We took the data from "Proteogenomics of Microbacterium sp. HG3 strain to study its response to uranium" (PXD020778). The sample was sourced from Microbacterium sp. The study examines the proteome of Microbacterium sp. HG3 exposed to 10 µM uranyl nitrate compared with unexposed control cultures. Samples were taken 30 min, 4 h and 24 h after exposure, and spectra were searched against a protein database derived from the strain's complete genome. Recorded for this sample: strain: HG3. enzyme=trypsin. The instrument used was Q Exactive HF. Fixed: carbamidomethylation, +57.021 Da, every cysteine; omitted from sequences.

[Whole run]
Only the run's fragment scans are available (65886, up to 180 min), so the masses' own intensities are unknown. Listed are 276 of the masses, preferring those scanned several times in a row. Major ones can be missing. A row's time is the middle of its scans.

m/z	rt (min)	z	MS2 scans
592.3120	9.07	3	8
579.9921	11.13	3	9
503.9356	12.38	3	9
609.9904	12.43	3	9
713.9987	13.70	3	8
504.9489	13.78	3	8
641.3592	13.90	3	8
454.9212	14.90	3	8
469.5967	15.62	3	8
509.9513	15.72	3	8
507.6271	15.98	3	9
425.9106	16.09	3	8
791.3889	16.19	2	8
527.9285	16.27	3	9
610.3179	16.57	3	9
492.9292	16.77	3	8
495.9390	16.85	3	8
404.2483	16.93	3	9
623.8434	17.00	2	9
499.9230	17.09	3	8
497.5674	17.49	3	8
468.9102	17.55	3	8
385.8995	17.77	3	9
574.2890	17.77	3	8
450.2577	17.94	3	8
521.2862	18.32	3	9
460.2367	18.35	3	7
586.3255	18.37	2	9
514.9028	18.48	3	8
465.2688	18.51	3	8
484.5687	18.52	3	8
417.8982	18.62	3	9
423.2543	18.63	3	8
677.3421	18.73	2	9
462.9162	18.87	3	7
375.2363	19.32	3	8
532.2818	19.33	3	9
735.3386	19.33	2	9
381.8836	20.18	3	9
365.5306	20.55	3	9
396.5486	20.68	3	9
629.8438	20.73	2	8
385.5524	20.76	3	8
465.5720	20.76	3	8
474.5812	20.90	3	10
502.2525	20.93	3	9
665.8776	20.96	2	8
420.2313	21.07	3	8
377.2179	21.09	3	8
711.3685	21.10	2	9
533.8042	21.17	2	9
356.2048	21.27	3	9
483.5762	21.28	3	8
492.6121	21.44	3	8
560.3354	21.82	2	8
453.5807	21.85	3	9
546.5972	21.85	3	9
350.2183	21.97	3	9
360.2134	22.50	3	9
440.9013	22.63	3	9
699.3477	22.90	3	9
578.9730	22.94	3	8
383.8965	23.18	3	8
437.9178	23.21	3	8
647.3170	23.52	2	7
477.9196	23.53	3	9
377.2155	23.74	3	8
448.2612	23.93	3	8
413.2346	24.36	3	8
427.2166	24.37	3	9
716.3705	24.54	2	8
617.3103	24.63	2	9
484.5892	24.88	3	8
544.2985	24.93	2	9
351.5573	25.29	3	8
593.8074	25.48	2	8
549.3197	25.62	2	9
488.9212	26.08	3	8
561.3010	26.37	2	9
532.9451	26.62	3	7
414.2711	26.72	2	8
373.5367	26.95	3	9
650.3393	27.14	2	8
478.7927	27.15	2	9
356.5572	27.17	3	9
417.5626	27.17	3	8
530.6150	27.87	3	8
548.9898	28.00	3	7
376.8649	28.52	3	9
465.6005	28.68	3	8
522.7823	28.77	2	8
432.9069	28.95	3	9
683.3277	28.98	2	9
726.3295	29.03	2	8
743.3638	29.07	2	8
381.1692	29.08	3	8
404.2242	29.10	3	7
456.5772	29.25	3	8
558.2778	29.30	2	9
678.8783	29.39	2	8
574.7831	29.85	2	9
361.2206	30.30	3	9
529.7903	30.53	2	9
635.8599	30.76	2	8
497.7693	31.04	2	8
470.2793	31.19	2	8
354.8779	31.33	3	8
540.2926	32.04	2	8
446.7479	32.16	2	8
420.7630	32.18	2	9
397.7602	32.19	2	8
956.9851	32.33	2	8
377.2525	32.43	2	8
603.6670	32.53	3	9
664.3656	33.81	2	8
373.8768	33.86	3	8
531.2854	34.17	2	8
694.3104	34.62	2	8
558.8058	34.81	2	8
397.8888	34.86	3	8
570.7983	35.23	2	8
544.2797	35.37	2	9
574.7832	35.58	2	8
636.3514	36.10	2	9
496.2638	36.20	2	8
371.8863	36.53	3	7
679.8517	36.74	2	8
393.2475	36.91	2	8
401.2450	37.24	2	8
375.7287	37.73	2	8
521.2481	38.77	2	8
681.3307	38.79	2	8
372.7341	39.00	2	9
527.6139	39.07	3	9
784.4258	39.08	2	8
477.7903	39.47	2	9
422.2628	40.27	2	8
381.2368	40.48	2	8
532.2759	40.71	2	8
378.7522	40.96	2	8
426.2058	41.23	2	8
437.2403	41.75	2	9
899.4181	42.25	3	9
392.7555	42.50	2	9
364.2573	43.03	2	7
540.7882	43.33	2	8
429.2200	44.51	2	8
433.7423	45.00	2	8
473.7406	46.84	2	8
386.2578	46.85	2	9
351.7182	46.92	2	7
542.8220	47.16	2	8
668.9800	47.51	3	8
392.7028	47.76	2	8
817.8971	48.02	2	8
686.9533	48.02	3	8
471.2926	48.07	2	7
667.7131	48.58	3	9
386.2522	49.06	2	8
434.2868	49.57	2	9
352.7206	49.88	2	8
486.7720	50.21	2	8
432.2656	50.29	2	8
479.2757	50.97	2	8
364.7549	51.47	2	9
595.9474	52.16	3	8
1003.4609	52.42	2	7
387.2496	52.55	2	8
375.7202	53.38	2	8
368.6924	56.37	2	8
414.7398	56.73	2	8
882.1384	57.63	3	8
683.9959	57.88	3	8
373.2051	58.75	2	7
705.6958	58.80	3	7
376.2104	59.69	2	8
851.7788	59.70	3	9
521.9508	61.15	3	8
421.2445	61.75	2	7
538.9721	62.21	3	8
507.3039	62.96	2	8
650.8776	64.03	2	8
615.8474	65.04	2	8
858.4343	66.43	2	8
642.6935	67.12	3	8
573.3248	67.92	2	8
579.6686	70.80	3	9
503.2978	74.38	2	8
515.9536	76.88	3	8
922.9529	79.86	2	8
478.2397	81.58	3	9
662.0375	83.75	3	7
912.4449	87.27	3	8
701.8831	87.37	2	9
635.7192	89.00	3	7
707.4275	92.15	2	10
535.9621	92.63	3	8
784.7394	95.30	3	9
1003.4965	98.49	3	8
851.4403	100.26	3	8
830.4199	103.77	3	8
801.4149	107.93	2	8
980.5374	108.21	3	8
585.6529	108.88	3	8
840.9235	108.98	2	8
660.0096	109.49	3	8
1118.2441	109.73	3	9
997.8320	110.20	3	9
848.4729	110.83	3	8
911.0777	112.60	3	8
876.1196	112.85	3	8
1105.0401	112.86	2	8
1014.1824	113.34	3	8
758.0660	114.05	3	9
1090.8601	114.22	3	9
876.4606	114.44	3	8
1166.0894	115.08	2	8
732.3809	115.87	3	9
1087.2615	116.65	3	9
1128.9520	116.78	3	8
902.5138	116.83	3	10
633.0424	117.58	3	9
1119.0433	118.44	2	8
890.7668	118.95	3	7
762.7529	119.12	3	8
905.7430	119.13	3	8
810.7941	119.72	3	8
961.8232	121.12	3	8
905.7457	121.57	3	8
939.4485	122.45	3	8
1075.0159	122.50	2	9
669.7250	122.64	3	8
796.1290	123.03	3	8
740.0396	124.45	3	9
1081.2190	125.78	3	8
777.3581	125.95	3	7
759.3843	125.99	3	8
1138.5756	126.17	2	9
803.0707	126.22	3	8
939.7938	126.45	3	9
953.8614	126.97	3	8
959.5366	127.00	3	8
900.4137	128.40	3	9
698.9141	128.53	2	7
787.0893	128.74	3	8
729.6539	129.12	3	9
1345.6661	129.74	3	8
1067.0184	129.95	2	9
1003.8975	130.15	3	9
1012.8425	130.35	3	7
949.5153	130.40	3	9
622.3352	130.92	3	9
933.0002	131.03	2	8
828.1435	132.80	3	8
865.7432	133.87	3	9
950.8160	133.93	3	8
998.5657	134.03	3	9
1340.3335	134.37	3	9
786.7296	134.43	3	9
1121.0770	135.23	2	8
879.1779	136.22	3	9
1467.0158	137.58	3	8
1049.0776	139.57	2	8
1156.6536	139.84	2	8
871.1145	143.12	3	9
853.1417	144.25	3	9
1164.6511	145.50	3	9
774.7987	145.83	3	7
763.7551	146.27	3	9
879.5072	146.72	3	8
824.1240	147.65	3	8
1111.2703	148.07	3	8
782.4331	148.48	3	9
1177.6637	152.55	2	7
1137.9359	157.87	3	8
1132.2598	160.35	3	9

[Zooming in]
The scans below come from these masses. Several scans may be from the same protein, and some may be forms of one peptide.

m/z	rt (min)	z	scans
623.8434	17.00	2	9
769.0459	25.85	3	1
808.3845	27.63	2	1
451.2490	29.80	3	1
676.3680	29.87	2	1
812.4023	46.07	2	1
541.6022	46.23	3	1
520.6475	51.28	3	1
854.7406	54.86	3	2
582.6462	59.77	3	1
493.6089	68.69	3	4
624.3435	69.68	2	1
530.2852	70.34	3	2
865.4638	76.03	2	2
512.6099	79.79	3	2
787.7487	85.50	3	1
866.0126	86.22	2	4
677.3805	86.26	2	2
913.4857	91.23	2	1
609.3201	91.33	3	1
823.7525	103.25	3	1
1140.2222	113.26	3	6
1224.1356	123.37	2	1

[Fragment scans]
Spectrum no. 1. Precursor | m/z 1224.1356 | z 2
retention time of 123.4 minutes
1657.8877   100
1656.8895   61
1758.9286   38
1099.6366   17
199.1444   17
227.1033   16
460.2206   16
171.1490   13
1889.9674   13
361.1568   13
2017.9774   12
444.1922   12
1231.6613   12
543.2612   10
Putative peptide: VVMTGAMTPTEVMGALELGVDVVK
Estimated confidence: toss-up, 60%
Assignments: y16 isotope = 1657.8877, y16 = 1656.8895, y11 = 1099.6366, b2 = 199.1444, a2 = 171.1490, internal MTGA = 361.1568

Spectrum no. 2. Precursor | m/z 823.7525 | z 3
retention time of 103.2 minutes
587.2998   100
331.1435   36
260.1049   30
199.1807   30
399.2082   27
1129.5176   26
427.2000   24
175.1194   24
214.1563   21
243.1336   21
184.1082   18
Putative peptide: QMAILEVIQNSIANHGYPPSMR
Estimated confidence: toss-up, 60%
Assignments: y5 = 587.2998, b3 = 331.1435, b2 = 260.1049, y10 = 1129.5176, b4-NH3 = 427.2000, y1 = 175.1194, internal LE = 243.1336

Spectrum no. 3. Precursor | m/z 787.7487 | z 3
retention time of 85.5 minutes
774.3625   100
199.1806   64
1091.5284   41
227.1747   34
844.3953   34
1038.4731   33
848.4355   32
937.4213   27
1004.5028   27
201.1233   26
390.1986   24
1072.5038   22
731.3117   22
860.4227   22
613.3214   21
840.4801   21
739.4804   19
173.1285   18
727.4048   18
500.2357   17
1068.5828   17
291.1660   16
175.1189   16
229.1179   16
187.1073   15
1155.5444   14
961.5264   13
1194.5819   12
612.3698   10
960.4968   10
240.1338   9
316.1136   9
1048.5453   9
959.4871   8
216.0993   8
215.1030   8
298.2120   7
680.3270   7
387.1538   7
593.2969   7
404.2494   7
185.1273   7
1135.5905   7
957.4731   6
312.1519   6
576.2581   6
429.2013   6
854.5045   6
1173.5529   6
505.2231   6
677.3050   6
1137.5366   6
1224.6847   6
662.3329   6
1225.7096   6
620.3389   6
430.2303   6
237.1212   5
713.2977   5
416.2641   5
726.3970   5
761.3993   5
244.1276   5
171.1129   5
Putative peptide: LGKDVVDLLDVGVTYPTADGGEK
Estimated confidence: near certain, 99%
Source protein: ABC-F family ATP-binding cassette domain-containing protein (PWF71_05240, A0AAJ5VD99, Microbacterium maritypicum)
Assignments: y8 = 774.3625, y10 = 1038.4731, y9 = 937.4213, y4 = 390.1986, b8 = 840.4801, b7 = 727.4048, b10 = 1068.5828, y12 = 1194.5819, b6 = 612.3698, y6 = 576.2581, y5 = 505.2231, y7 = 677.3050, y11 = 1137.5366, b12 = 1224.6847, b2 = 171.1129
Likely co-fragmented peptide: RGDDWTILDTVSPNLSYGPEK, charge 3, m/z 788.38; its peaks: y4 = 430.2303, y6 = 680.3270, b6 = 731.3117, b7 = 844.3953, b8 = 957.4731, y9 = 1004.5028, b9 = 1072.5038, y10 = 1091.5284, b10 = 1173.5529

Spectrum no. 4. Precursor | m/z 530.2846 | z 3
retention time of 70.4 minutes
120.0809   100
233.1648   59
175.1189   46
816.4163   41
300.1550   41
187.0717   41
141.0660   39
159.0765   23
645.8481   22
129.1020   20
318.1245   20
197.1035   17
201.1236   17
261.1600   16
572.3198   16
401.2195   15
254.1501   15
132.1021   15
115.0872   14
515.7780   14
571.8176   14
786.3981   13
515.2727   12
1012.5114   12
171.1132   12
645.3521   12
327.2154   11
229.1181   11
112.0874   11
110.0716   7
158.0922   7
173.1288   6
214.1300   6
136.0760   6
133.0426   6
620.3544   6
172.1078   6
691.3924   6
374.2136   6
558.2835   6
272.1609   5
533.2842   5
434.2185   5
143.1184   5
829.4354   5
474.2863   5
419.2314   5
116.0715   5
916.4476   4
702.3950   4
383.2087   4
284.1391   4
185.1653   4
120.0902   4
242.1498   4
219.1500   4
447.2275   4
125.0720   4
Putative peptide: ADLFIGRPWVVCR
Estimated confidence: near certain, 98%
Source protein: Prephenate dehydrogenase (F6W70_10685, A0AAD3X5V1, Microbacterium maritypicum)
Assignments: imm(F) = 120.0809, internal LF-CO = 233.1648, y1 = 175.1189, y6 = 816.4163, b3 = 300.1550, b2 = 187.0717, a2 = 159.0765, y2-NH3 = 318.1245, internal DL-CO = 201.1236, internal LF = 261.1600, y9++ isotope = 572.3198, y8++ isotope = 515.7780, y9++ = 571.8176, y8++ = 515.2727, y8-NH3 = 1012.5114, internal IG = 171.1132, y10++ = 645.3521, internal IGR = 327.2154, internal DL = 229.1181, imm(R-NH3) = 112.0874, y1-NH3 = 158.0922, internal GR = 214.1300, imm(C(cam)) = 133.0426, a3 = 272.1609, y4 = 533.2842, y3 = 434.2185, internal IG-CO = 143.1184, internal FIGR = 474.2863, a4 = 419.2314, internal PWV = 383.2087, internal PW = 284.1391, b4 = 447.2275

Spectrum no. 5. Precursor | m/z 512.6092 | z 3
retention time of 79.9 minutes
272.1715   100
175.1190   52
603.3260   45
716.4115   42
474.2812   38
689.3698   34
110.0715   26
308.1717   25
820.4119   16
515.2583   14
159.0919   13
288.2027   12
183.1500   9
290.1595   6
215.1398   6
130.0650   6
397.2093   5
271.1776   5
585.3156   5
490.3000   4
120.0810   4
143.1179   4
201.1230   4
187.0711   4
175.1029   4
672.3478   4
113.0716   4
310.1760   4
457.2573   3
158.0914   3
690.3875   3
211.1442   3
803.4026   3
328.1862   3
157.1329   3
Putative peptide: AVHPLNGMLEWLR
Estimated confidence: near certain, 99%
Source protein: Magnesium and cobalt transport protein CorA (NMQ05_00795, A0ACD4B5Y4, Microbacterium maritypicum)
Assignments: y1 = 175.1190, y4 = 603.3260, y5 = 716.4115, y3 = 474.2812, b7 = 689.3698, imm(H) = 110.0715, b3 = 308.1717, b8 = 820.4119, imm(W) = 159.0919, y2 = 288.2027, internal PL-CO = 183.1500, b3-H2O = 290.1595, y2-NH3 = 271.1776, y4-H2O = 585.3156, a2 = 143.1179, b7-NH3 = 672.3478, y3-NH3 = 457.2573, y1-NH3 = 158.0914, internal PL = 211.1442

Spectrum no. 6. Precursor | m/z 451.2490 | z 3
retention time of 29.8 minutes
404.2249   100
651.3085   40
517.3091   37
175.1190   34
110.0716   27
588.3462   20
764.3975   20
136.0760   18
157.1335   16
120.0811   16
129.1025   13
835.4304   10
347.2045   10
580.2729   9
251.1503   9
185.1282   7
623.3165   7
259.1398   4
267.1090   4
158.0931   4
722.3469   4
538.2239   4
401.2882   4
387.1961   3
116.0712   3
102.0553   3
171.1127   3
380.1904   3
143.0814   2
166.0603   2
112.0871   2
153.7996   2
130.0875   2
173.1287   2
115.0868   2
Putative peptide: LHEEAALALGATR
Estimated confidence: near certain, 99%
Source protein: Phosphate ABC transporter permease subunit PstC (pstC, A0ACD4B412, Microbacterium maritypicum)
Assignments: y4 = 404.2249, b6 = 651.3085, y5 = 517.3091, y1 = 175.1190, imm(H) = 110.0716, y6 = 588.3462, b7 = 764.3975, internal AL-CO = 157.1335, b8 = 835.4304, y3 = 347.2045, b5 = 580.2729, b2 = 251.1503, internal AL = 185.1282, a6 = 623.3165, y2-NH3 = 259.1398, internal HE = 267.1090, y1-NH3 = 158.0931, y4-NH3 = 387.1961, imm(E) = 102.0553, internal LG = 171.1127, b3 = 380.1904, internal AA = 143.0814, imm(R-NH3) = 112.0871, internal AA-CO = 115.0868

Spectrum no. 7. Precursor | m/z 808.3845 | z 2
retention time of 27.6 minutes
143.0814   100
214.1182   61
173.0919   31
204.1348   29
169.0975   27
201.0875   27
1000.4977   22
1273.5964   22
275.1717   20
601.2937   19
Putative peptide: AAAEN[Deamidated]GTTAQVYYAGK
Estimated confidence: very likely, 85%
Source protein: Diaminopimelate decarboxylase (lysA, A0AAD3X6Q1, Microbacterium maritypicum)
Assignments: b2 = 143.0814, b3 = 214.1182, internal TA = 173.0919, y2 = 204.1348, internal AE = 201.0875, y9 = 1000.4977, y12 = 1273.5964, y3 = 275.1717, y5 = 601.2937

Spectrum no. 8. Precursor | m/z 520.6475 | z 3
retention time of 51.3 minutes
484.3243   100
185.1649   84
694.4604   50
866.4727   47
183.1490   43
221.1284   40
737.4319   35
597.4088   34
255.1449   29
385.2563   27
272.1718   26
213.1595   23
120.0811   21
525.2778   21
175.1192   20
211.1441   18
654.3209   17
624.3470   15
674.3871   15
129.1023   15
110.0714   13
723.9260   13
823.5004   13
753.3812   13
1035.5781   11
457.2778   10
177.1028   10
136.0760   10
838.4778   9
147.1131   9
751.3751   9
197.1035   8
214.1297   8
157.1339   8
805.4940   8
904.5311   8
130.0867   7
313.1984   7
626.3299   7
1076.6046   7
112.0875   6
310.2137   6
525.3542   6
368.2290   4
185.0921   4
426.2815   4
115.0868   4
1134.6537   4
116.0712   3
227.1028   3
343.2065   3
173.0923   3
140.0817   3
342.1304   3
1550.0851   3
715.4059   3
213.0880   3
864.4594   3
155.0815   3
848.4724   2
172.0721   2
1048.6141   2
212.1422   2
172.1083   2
Putative peptide: IVGRVPDEPIVLPR
Estimated confidence: near certain, 99%
Assignments: y4 = 484.3243, a2 = 185.1649, y6 = 694.4604, b8 = 866.4727, internal PI-CO = 183.1490, b7 = 737.4319, y5 = 597.4088, y2-NH3 = 255.1449, y3 = 385.2563, y2 = 272.1718, b2 = 213.1595, y1 = 175.1192, internal PI = 211.1441, y12++ = 674.3871, y13++ = 723.9260, y7 = 823.5004, y9 = 1035.5781, a8 = 838.4778, internal GR = 214.1297, y7-H2O = 805.4940, internal VGR = 313.1984, b10 = 1076.6046, imm(R-NH3) = 112.0875, internal PIV = 310.2137, b5 = 525.3542, y3-NH3 = 368.2290, internal PD-CO = 185.0921, b4 = 426.2815, y10 = 1134.6537, internal EP = 227.1028, internal PDE = 342.1304, y13-NH3++ = 715.4059, internal PD = 213.0880, a10 = 1048.6141

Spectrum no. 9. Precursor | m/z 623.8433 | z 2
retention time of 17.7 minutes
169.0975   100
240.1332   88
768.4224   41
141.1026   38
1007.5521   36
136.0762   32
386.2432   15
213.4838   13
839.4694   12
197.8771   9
Putative peptide: PAAPAAPVADAPAK
Estimated confidence: very likely, 90%
Assignments: b2 = 169.0975, b3 = 240.1332, y8 = 768.4224, a2 = 141.1026, y11 = 1007.5521, y4 = 386.2432, y9 = 839.4694

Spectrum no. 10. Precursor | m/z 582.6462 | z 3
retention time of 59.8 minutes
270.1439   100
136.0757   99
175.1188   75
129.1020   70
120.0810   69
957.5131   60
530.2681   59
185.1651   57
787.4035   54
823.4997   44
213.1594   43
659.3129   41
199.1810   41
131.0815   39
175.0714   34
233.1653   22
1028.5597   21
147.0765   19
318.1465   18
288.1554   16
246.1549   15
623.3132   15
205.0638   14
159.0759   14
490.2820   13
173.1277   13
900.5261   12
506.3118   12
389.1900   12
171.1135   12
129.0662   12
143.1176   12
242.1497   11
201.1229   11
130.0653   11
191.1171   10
Putative peptide: SSLLGM[Oxidation]LAGIKEPNSGR
Estimated confidence: near certain, 99%
Source protein: ABC-F family ATP-binding cassette domain-containing protein (PWF71_05240, A0AAJ5VD99, Microbacterium maritypicum)
Assignments: b3-H2O = 270.1439, y1 = 175.1188, y9 = 957.5131, y5 = 530.2681, y7 = 787.4035, y6 = 659.3129, b2 = 175.0714, a2 = 147.0765, internal LGM[Oxidation] = 318.1465, b3 = 288.1554, internal GM[Oxidation] = 205.0638, internal SL-CO = 173.1277, internal LG = 171.1135, internal AG = 129.0662, internal LG-CO = 143.1176, internal LAG = 242.1497, internal SL = 201.1229

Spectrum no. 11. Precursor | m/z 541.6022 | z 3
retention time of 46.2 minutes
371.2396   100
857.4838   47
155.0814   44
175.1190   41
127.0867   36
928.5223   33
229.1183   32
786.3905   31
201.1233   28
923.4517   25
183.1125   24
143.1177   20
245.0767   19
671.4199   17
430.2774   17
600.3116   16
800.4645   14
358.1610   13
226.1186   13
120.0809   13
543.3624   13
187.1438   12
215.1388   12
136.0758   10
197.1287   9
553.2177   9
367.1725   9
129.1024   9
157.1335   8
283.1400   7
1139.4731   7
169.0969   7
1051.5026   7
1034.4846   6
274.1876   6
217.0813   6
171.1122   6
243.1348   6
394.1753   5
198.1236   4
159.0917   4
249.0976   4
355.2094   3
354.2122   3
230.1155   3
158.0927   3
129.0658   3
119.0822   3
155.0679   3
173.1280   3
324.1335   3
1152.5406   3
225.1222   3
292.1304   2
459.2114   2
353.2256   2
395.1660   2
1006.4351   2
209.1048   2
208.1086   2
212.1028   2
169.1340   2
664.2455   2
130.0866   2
Putative peptide: LDELTQHWNDPVR
Estimated confidence: near certain, 99%
Source protein: ABC-F family ATP-binding cassette domain-containing protein (PWF71_05240, A0AAJ5VD99, Microbacterium maritypicum)
Assignments: y3 = 371.2396, y1 = 175.1190, b2 = 229.1183, y6 = 786.3905, a2 = 201.1233, y7 = 923.4517, y5 = 600.3116, b3 = 358.1610, internal HWND = 553.2177, internal TQH = 367.1725, y8 = 1051.5026, y8-NH3 = 1034.4846, y2 = 274.1876, imm(W) = 159.0917, y3-NH3 = 354.2122, y1-NH3 = 158.0927, internal DELT = 459.2114

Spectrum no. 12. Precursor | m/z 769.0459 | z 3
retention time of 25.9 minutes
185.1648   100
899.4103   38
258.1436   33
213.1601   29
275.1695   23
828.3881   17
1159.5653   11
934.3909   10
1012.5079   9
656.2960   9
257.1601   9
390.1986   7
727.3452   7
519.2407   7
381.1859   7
Putative peptide: VISGVHAETHDFLATAHEDQK
Estimated confidence: near certain, 99%
Source protein: Diaminopimelate decarboxylase (lysA, A0AAD3X6Q1, Microbacterium maritypicum)
Assignments: a2 = 185.1648, y8 = 899.4103, y2-NH3 = 258.1436, b2 = 213.1601, y2 = 275.1695, y7 = 828.3881, y10 = 1159.5653, y9 = 1012.5079, y5 = 656.2960, y2-H2O = 257.1601, y3 = 390.1986, y6 = 727.3452, y4 = 519.2407, internal SGVH = 381.1859

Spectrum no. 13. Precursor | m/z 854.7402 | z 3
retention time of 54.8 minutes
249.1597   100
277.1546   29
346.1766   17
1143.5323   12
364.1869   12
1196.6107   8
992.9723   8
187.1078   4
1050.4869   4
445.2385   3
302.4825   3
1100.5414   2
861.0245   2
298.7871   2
Putative peptide: YISVDGGMSDNARPALYGAQYSAR
Estimated confidence: toss-up, 60%
Source protein: Diaminopimelate decarboxylase (lysA, A0AAD3X6Q1, Microbacterium maritypicum), if the peptide is right
Assignments: a2 = 249.1597, b2 = 277.1546, b3-H2O = 346.1766, y22++ = 1143.5323, b3 = 364.1869, y11 = 1196.6107, y19++ = 992.9723, internal SV = 187.1078, y20++ = 1050.4869

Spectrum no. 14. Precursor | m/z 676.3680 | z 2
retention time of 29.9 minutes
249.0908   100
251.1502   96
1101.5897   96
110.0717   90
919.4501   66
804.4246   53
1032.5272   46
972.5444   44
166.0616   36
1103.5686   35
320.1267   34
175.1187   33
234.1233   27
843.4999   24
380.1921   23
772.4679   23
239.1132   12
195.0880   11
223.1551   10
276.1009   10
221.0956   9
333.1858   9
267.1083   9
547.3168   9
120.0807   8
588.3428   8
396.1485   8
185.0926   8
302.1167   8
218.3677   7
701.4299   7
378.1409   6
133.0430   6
The same neutral mass as scan 6, at another charge and at about the same time. Shared peaks include that scan's b2, b3, y1 and y6.
Putative peptide: LHEEAALALGATR
Estimated confidence: near certain, 99%
Source protein: Phosphate ABC transporter permease subunit PstC (pstC, A0ACD4B412, Microbacterium maritypicum)
Assignments: b2 = 251.1502, y11 = 1101.5897, imm(H) = 110.0717, y10 = 972.5444, y1 = 175.1187, y9 = 843.4999, b3 = 380.1921, y8 = 772.4679, internal HE-CO = 239.1132, a2 = 223.1551, internal HE = 267.1083, y6 = 588.3428, internal HEE = 396.1485, y7 = 701.4299, internal HEE-H2O = 378.1409
Likely co-fragmented peptide: M[Oxidation]TAIDGAETISAR, charge 2, m/z 676.33; its peaks: b2 = 249.0908, b3 = 320.1267, y3 = 333.1858, y5 = 547.3168, y8 = 804.4246, y9 = 919.4501, y10 = 1032.5272, y11 = 1103.5686

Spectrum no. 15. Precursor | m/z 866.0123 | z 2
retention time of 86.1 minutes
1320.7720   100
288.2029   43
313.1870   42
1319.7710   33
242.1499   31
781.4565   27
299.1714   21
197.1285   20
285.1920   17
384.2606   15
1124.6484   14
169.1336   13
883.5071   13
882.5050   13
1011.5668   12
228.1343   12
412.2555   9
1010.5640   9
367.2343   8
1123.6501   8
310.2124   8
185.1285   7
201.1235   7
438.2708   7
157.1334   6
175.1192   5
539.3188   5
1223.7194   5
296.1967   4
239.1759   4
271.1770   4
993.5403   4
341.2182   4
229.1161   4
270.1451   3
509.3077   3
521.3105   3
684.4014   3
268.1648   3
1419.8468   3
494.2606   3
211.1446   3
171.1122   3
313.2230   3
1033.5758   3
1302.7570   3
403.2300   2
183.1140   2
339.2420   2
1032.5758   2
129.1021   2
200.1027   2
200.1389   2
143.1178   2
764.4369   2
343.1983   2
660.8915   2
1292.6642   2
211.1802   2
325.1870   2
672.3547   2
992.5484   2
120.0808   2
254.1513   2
Putative peptide: ALGAVPVLQTPPAIDIR
Estimated confidence: near certain, 99%
Assignments: y2 = 288.2029, b4 = 313.1870, y12 = 1319.7710, b3 = 242.1499, y7 = 781.4565, internal VP = 197.1285, a4 = 285.1920, a5 = 384.2606, internal VP-CO = 169.1336, y8 isotope = 883.5071, y8 = 882.5050, internal GAV = 228.1343, b5 = 412.2555, y9 = 1010.5640, internal AVPV = 367.2343, y10 = 1123.6501, internal PVL = 310.2124, b2 = 185.1285, internal ID-CO = 201.1235, internal PVLQ = 438.2708, a2 = 157.1334, y1 = 175.1192, internal PVLQT = 539.3188, internal VPV = 296.1967, y2-NH3 = 271.1770, y9-NH3 = 993.5403, internal VLQ = 341.2182, internal ID = 229.1161, b6 = 509.3077, y6 = 684.4014, internal AVP = 268.1648, internal PPAID = 494.2606, internal LG = 171.1122, y3 = 403.2300, internal LG-CO = 143.1178, y7-NH3 = 764.4369, internal LQT = 343.1983, internal GAVP = 325.1870, y9-H2O = 992.5484

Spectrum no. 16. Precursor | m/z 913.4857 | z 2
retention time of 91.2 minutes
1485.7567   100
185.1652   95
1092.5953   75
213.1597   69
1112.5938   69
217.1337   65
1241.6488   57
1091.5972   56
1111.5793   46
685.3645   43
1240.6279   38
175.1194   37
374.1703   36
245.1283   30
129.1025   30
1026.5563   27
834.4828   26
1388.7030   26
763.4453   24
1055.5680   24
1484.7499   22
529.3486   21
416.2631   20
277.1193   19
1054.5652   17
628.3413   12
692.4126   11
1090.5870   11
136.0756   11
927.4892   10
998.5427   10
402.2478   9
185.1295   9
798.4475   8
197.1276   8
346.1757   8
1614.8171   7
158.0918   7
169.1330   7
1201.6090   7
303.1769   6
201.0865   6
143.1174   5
Putative peptide: IVEPFEGGYAAYILQR
Estimated confidence: very likely, 90%
Source protein: ABC-F family ATP-binding cassette domain-containing protein (PWF71_05240, A0AAJ5VD99, Microbacterium maritypicum)
Assignments: a2 = 185.1652, b2 = 213.1597, y10 = 1111.5793, y11 = 1240.6279, y1 = 175.1194, internal EPF = 374.1703, y7 = 834.4828, y6 = 763.4453, y13 = 1484.7499, y4 = 529.3486, y3 = 416.2631, y9 = 1054.5652, y5 = 692.4126, imm(Y) = 136.0756, y1-NH3 = 158.0918, y2 = 303.1769

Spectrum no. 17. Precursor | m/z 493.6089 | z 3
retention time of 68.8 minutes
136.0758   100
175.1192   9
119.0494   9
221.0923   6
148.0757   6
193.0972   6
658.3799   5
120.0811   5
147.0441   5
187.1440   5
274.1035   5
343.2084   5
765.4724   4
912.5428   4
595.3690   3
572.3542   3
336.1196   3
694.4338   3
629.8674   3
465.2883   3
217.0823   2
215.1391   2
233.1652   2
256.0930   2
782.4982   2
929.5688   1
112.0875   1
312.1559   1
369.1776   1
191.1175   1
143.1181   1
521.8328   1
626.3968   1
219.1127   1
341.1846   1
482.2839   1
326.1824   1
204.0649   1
Putative peptide: YGDTLFAVLRPAR
Estimated confidence: near certain, 99%
Source protein: Magnesium and cobalt transport protein CorA (NMQ05_00795, A0ACD4B5Y4, Microbacterium maritypicum)
Assignments: imm(Y) = 136.0758, y1 = 175.1192, b2 = 221.0923, a2 = 193.0972, y12++ = 658.3799, imm(F) = 120.0811, internal TL-CO = 187.1440, internal GDT = 274.1035, y3 = 343.2084, y7-NH3 = 765.4724, y8-NH3 = 912.5428, y5-NH3 = 595.3690, y10++ = 572.3542, b3 = 336.1196, y6-NH3 = 694.4338, y11++ = 629.8674, y8++ = 465.2883, internal DT = 217.0823, internal TL = 215.1391, internal GDT-H2O = 256.0930, y7 = 782.4982, y8 = 929.5688, imm(R-NH3) = 112.0875, internal FA-CO = 191.1175, y9++ = 521.8328, internal FA = 219.1127, y4-NH3 = 482.2839, y3-NH3 = 326.1824

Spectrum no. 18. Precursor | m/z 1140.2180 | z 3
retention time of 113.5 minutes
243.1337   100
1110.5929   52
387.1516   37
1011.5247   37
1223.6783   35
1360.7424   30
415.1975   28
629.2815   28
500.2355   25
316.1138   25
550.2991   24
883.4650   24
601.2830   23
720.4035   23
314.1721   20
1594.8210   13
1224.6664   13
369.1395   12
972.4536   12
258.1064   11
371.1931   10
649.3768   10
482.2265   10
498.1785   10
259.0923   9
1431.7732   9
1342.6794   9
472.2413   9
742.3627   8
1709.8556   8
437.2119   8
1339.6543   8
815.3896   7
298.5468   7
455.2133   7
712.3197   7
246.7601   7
Putative peptide: IEAGEELTEIEQETHDYAHLVQYAVIFDR
Estimated confidence: near certain, 99%
Assignments: b2 = 243.1337, y9 = 1110.5929, internal EQE = 387.1516, y8 = 1011.5247, y10 = 1223.6783, y11 = 1360.7424, b6 = 629.2815, b5 = 500.2355, internal GEE = 316.1138, y4 = 550.2991, y7 = 883.4650, a6 = 601.2830, y6 = 720.4035, b3 = 314.1721, internal EQE-H2O = 369.1395, b9 = 972.4536, internal EQ = 258.1064, b4 = 371.1931, b5-H2O = 482.2265, internal EE = 259.0923, y12 = 1431.7732, a5 = 472.2413, b7 = 742.3627, y14 = 1709.8556, y3 = 437.2119

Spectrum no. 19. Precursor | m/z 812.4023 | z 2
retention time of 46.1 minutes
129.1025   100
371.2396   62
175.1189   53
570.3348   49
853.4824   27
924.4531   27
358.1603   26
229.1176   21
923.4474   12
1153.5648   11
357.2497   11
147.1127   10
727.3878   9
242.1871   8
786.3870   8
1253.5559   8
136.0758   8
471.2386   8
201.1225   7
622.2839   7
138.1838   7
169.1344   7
Putative peptide: LDELTQHWNDPVR picked at isotope +1
Estimated confidence: near certain, 98%
Source protein: ABC-F family ATP-binding cassette domain-containing protein (PWF71_05240, A0AAJ5VD99, Microbacterium maritypicum)
Assignments: y3 = 371.2396, y1 = 175.1189, y7 isotope = 924.4531, b3 = 358.1603, b2 = 229.1176, y7 = 923.4474, y6 = 786.3870, a2 = 201.1225

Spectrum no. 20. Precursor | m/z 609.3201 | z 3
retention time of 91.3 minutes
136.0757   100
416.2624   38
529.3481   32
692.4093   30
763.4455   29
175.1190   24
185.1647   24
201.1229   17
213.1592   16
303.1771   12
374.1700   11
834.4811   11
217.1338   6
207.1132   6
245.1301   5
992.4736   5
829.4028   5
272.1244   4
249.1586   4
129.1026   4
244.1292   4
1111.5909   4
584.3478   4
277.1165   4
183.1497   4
Same neutral mass as scan 16, at another charge and at about the same time. Recurring here: scan 16's y1, y2, y3, y4, y5, y6, y7 and y10.
Putative peptide: IVEPFEGGYAAYILQR
Estimated confidence: likely, 75%
Other candidates: LVEPFEGGYAAYILQR, long shot, 25%
These differ only by I and L, which have the same mass.
Source protein: ABC-F family ATP-binding cassette domain-containing protein (PWF71_05240, A0AAJ5VD99, Microbacterium maritypicum)
Assignments, assuming the first: imm(Y) = 136.0757, y3 = 416.2624, y4 = 529.3481, y5 = 692.4093, y6 = 763.4455, y1 = 175.1190, a2 = 185.1647, b2 = 213.1592, y2 = 303.1771, internal EPF = 374.1700, y7 = 834.4811, internal PF-CO = 217.1338, internal PF = 245.1301, b9 = 992.4736, b8 = 829.4028, y10 = 1111.5909, internal FE = 277.1165

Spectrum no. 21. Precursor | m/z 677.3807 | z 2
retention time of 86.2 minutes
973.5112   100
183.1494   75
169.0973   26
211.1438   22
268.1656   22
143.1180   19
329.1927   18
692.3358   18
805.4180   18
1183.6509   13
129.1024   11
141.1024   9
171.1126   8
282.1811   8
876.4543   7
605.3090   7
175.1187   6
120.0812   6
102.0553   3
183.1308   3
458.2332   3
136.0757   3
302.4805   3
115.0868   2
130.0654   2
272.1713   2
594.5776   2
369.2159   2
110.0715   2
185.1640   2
Putative peptide: GIPIPALSFEPGR
Estimated confidence: likely, 75%
Other candidates: GIPLPALSFEPGR, long shot, 25%
These differ only by I and L, which have the same mass.
Source protein: Diaminopimelate decarboxylase (lysA, A0AAD3X6Q1, Microbacterium maritypicum)
Assignments, assuming the first: y9 = 973.5112, internal IP-CO = 183.1494, internal PA = 169.0973, internal IP = 211.1438, b3 = 268.1656, a2 = 143.1180, y3 = 329.1927, y6 = 692.3358, y7 = 805.4180, y11 = 1183.6509, internal PA-CO = 141.1024, b2 = 171.1126, internal IPA = 282.1811, y8 = 876.4543, y5 = 605.3090, y1 = 175.1187, imm(F) = 120.0812, imm(E) = 102.0553, y4 = 458.2332, internal PALS = 369.2159

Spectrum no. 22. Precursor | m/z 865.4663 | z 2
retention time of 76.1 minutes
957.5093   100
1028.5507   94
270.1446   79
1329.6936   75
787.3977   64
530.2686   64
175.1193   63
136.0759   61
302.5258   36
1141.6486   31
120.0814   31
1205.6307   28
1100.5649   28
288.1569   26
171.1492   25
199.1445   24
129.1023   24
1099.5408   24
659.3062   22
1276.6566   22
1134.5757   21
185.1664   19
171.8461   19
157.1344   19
Relative to scan 10, the neutral mass is about 16.00 Da lighter. Recurring here: scan 10's b3, y1, y5, y6, y7 and y9.
Putative peptide: SSLLGMLAGIKEPNSGR
Estimated confidence: near certain, 99%
Source protein: ABC-F family ATP-binding cassette domain-containing protein (PWF71_05240, A0AAJ5VD99, Microbacterium maritypicum)
Assignments: y9 = 957.5093, y10 = 1028.5507, b3-H2O = 270.1446, y13 = 1329.6936, y7 = 787.3977, y5 = 530.2686, y1 = 175.1193, y11 = 1141.6486, b3 = 288.1569, y6 = 659.3062

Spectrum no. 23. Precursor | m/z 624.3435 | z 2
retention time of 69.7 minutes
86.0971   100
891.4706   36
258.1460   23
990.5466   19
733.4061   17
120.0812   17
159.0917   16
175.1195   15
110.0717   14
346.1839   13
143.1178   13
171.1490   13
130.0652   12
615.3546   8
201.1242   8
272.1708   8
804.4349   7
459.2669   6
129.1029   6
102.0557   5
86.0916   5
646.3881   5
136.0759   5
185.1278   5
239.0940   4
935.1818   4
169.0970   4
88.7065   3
Putative peptide: SGIVSASMLGLGR
Estimated confidence: very likely, 90%
Source protein: Phosphate ABC transporter permease subunit PstC (pstC, A0ACD4B412, Microbacterium maritypicum)
Assignments: imm(L/I) = 86.0971, y9 = 891.4706, b3 = 258.1460, y10 = 990.5466, y7 = 733.4061, y1 = 175.1195, y8 = 804.4349

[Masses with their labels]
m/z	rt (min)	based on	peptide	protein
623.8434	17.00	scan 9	PAAPAAPVADAPAK	-
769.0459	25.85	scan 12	VISGVHAETHDFLATAHEDQK	lysA
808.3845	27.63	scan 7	AAAEN[Deamidated]GTTAQVYYAGK	lysA
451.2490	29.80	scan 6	LHEEAALALGATR	pstC
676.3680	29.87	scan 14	LHEEAALALGATR	pstC
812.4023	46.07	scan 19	LDELTQHWNDPVR picked at isotope +1	ABC-F family ATP-binding cassette domain-containing protein (A0AAJ5VD99)
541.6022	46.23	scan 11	LDELTQHWNDPVR	ABC-F family ATP-binding cassette domain-containing protein (A0AAJ5VD99)
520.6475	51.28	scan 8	IVGRVPDEPIVLPR	-
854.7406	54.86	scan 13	YISVDGGMSDNARPALYGAQYSAR (uncertain)	lysA, if the peptide is right
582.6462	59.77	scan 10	SSLLGM[Oxidation]LAGIKEPNSGR	ABC-F family ATP-binding cassette domain-containing protein (A0AAJ5VD99)
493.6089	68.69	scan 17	YGDTLFAVLRPAR	Magnesium and cobalt transport protein CorA (A0ACD4B5Y4)
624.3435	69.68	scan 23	SGIVSASMLGLGR	pstC
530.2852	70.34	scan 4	ADLFIGRPWVVCR	Prephenate dehydrogenase (A0AAD3X5V1)
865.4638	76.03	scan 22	SSLLGMLAGIKEPNSGR	ABC-F family ATP-binding cassette domain-containing protein (A0AAJ5VD99)
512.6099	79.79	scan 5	AVHPLNGMLEWLR	Magnesium and cobalt transport protein CorA (A0ACD4B5Y4)
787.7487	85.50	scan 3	LGKDVVDLLDVGVTYPTADGGEK	ABC-F family ATP-binding cassette domain-containing protein (A0AAJ5VD99)
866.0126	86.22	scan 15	ALGAVPVLQTPPAIDIR	-
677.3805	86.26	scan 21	GIPIPALSFEPGR (I or L uncertain)	lysA
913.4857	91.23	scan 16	IVEPFEGGYAAYILQR	ABC-F family ATP-binding cassette domain-containing protein (A0AAJ5VD99)
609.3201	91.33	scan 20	IVEPFEGGYAAYILQR (I or L uncertain)	ABC-F family ATP-binding cassette domain-containing protein (A0AAJ5VD99)
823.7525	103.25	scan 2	QMAILEVIQNSIANHGYPPSMR (uncertain)	-
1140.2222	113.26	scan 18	IEAGEELTEIEQETHDYAHLVQYAVIFDR	-
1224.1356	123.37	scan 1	VVMTGAMTPTEVMGALELGVDVVK (uncertain)	-

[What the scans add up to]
- Scans 3, 10, 11, 16, 19, 20 and 22: 4 peptides of ABC-F family ATP-binding cassette domain-containing protein (PWF71_05240, A0AAJ5VD99, Microbacterium maritypicum). These scans cover residues 44-60, 200-215, 282-304 and 363-375 of its 607 residues.
- Scans 5 and 17: 2 peptides of Magnesium and cobalt transport protein CorA (NMQ05_00795, A0ACD4B5Y4, Microbacterium maritypicum). These scans cover residues 76-88 and 199-211 of its 334 residues.
- Scans 6, 14 and 23: 2 peptides of Phosphate ABC transporter permease subunit PstC (pstC, A0ACD4B412, Microbacterium maritypicum). These scans cover residues 196-208 and 222-234 of its 316 residues.
- Scans 7, 12 and 21: 3 peptides of Diaminopimelate decarboxylase (lysA, A0AAD3X6Q1, Microbacterium maritypicum). These scans cover residues 79-94, 184-204 and 305-317 of its 472 residues. Scan 13 may belong here too.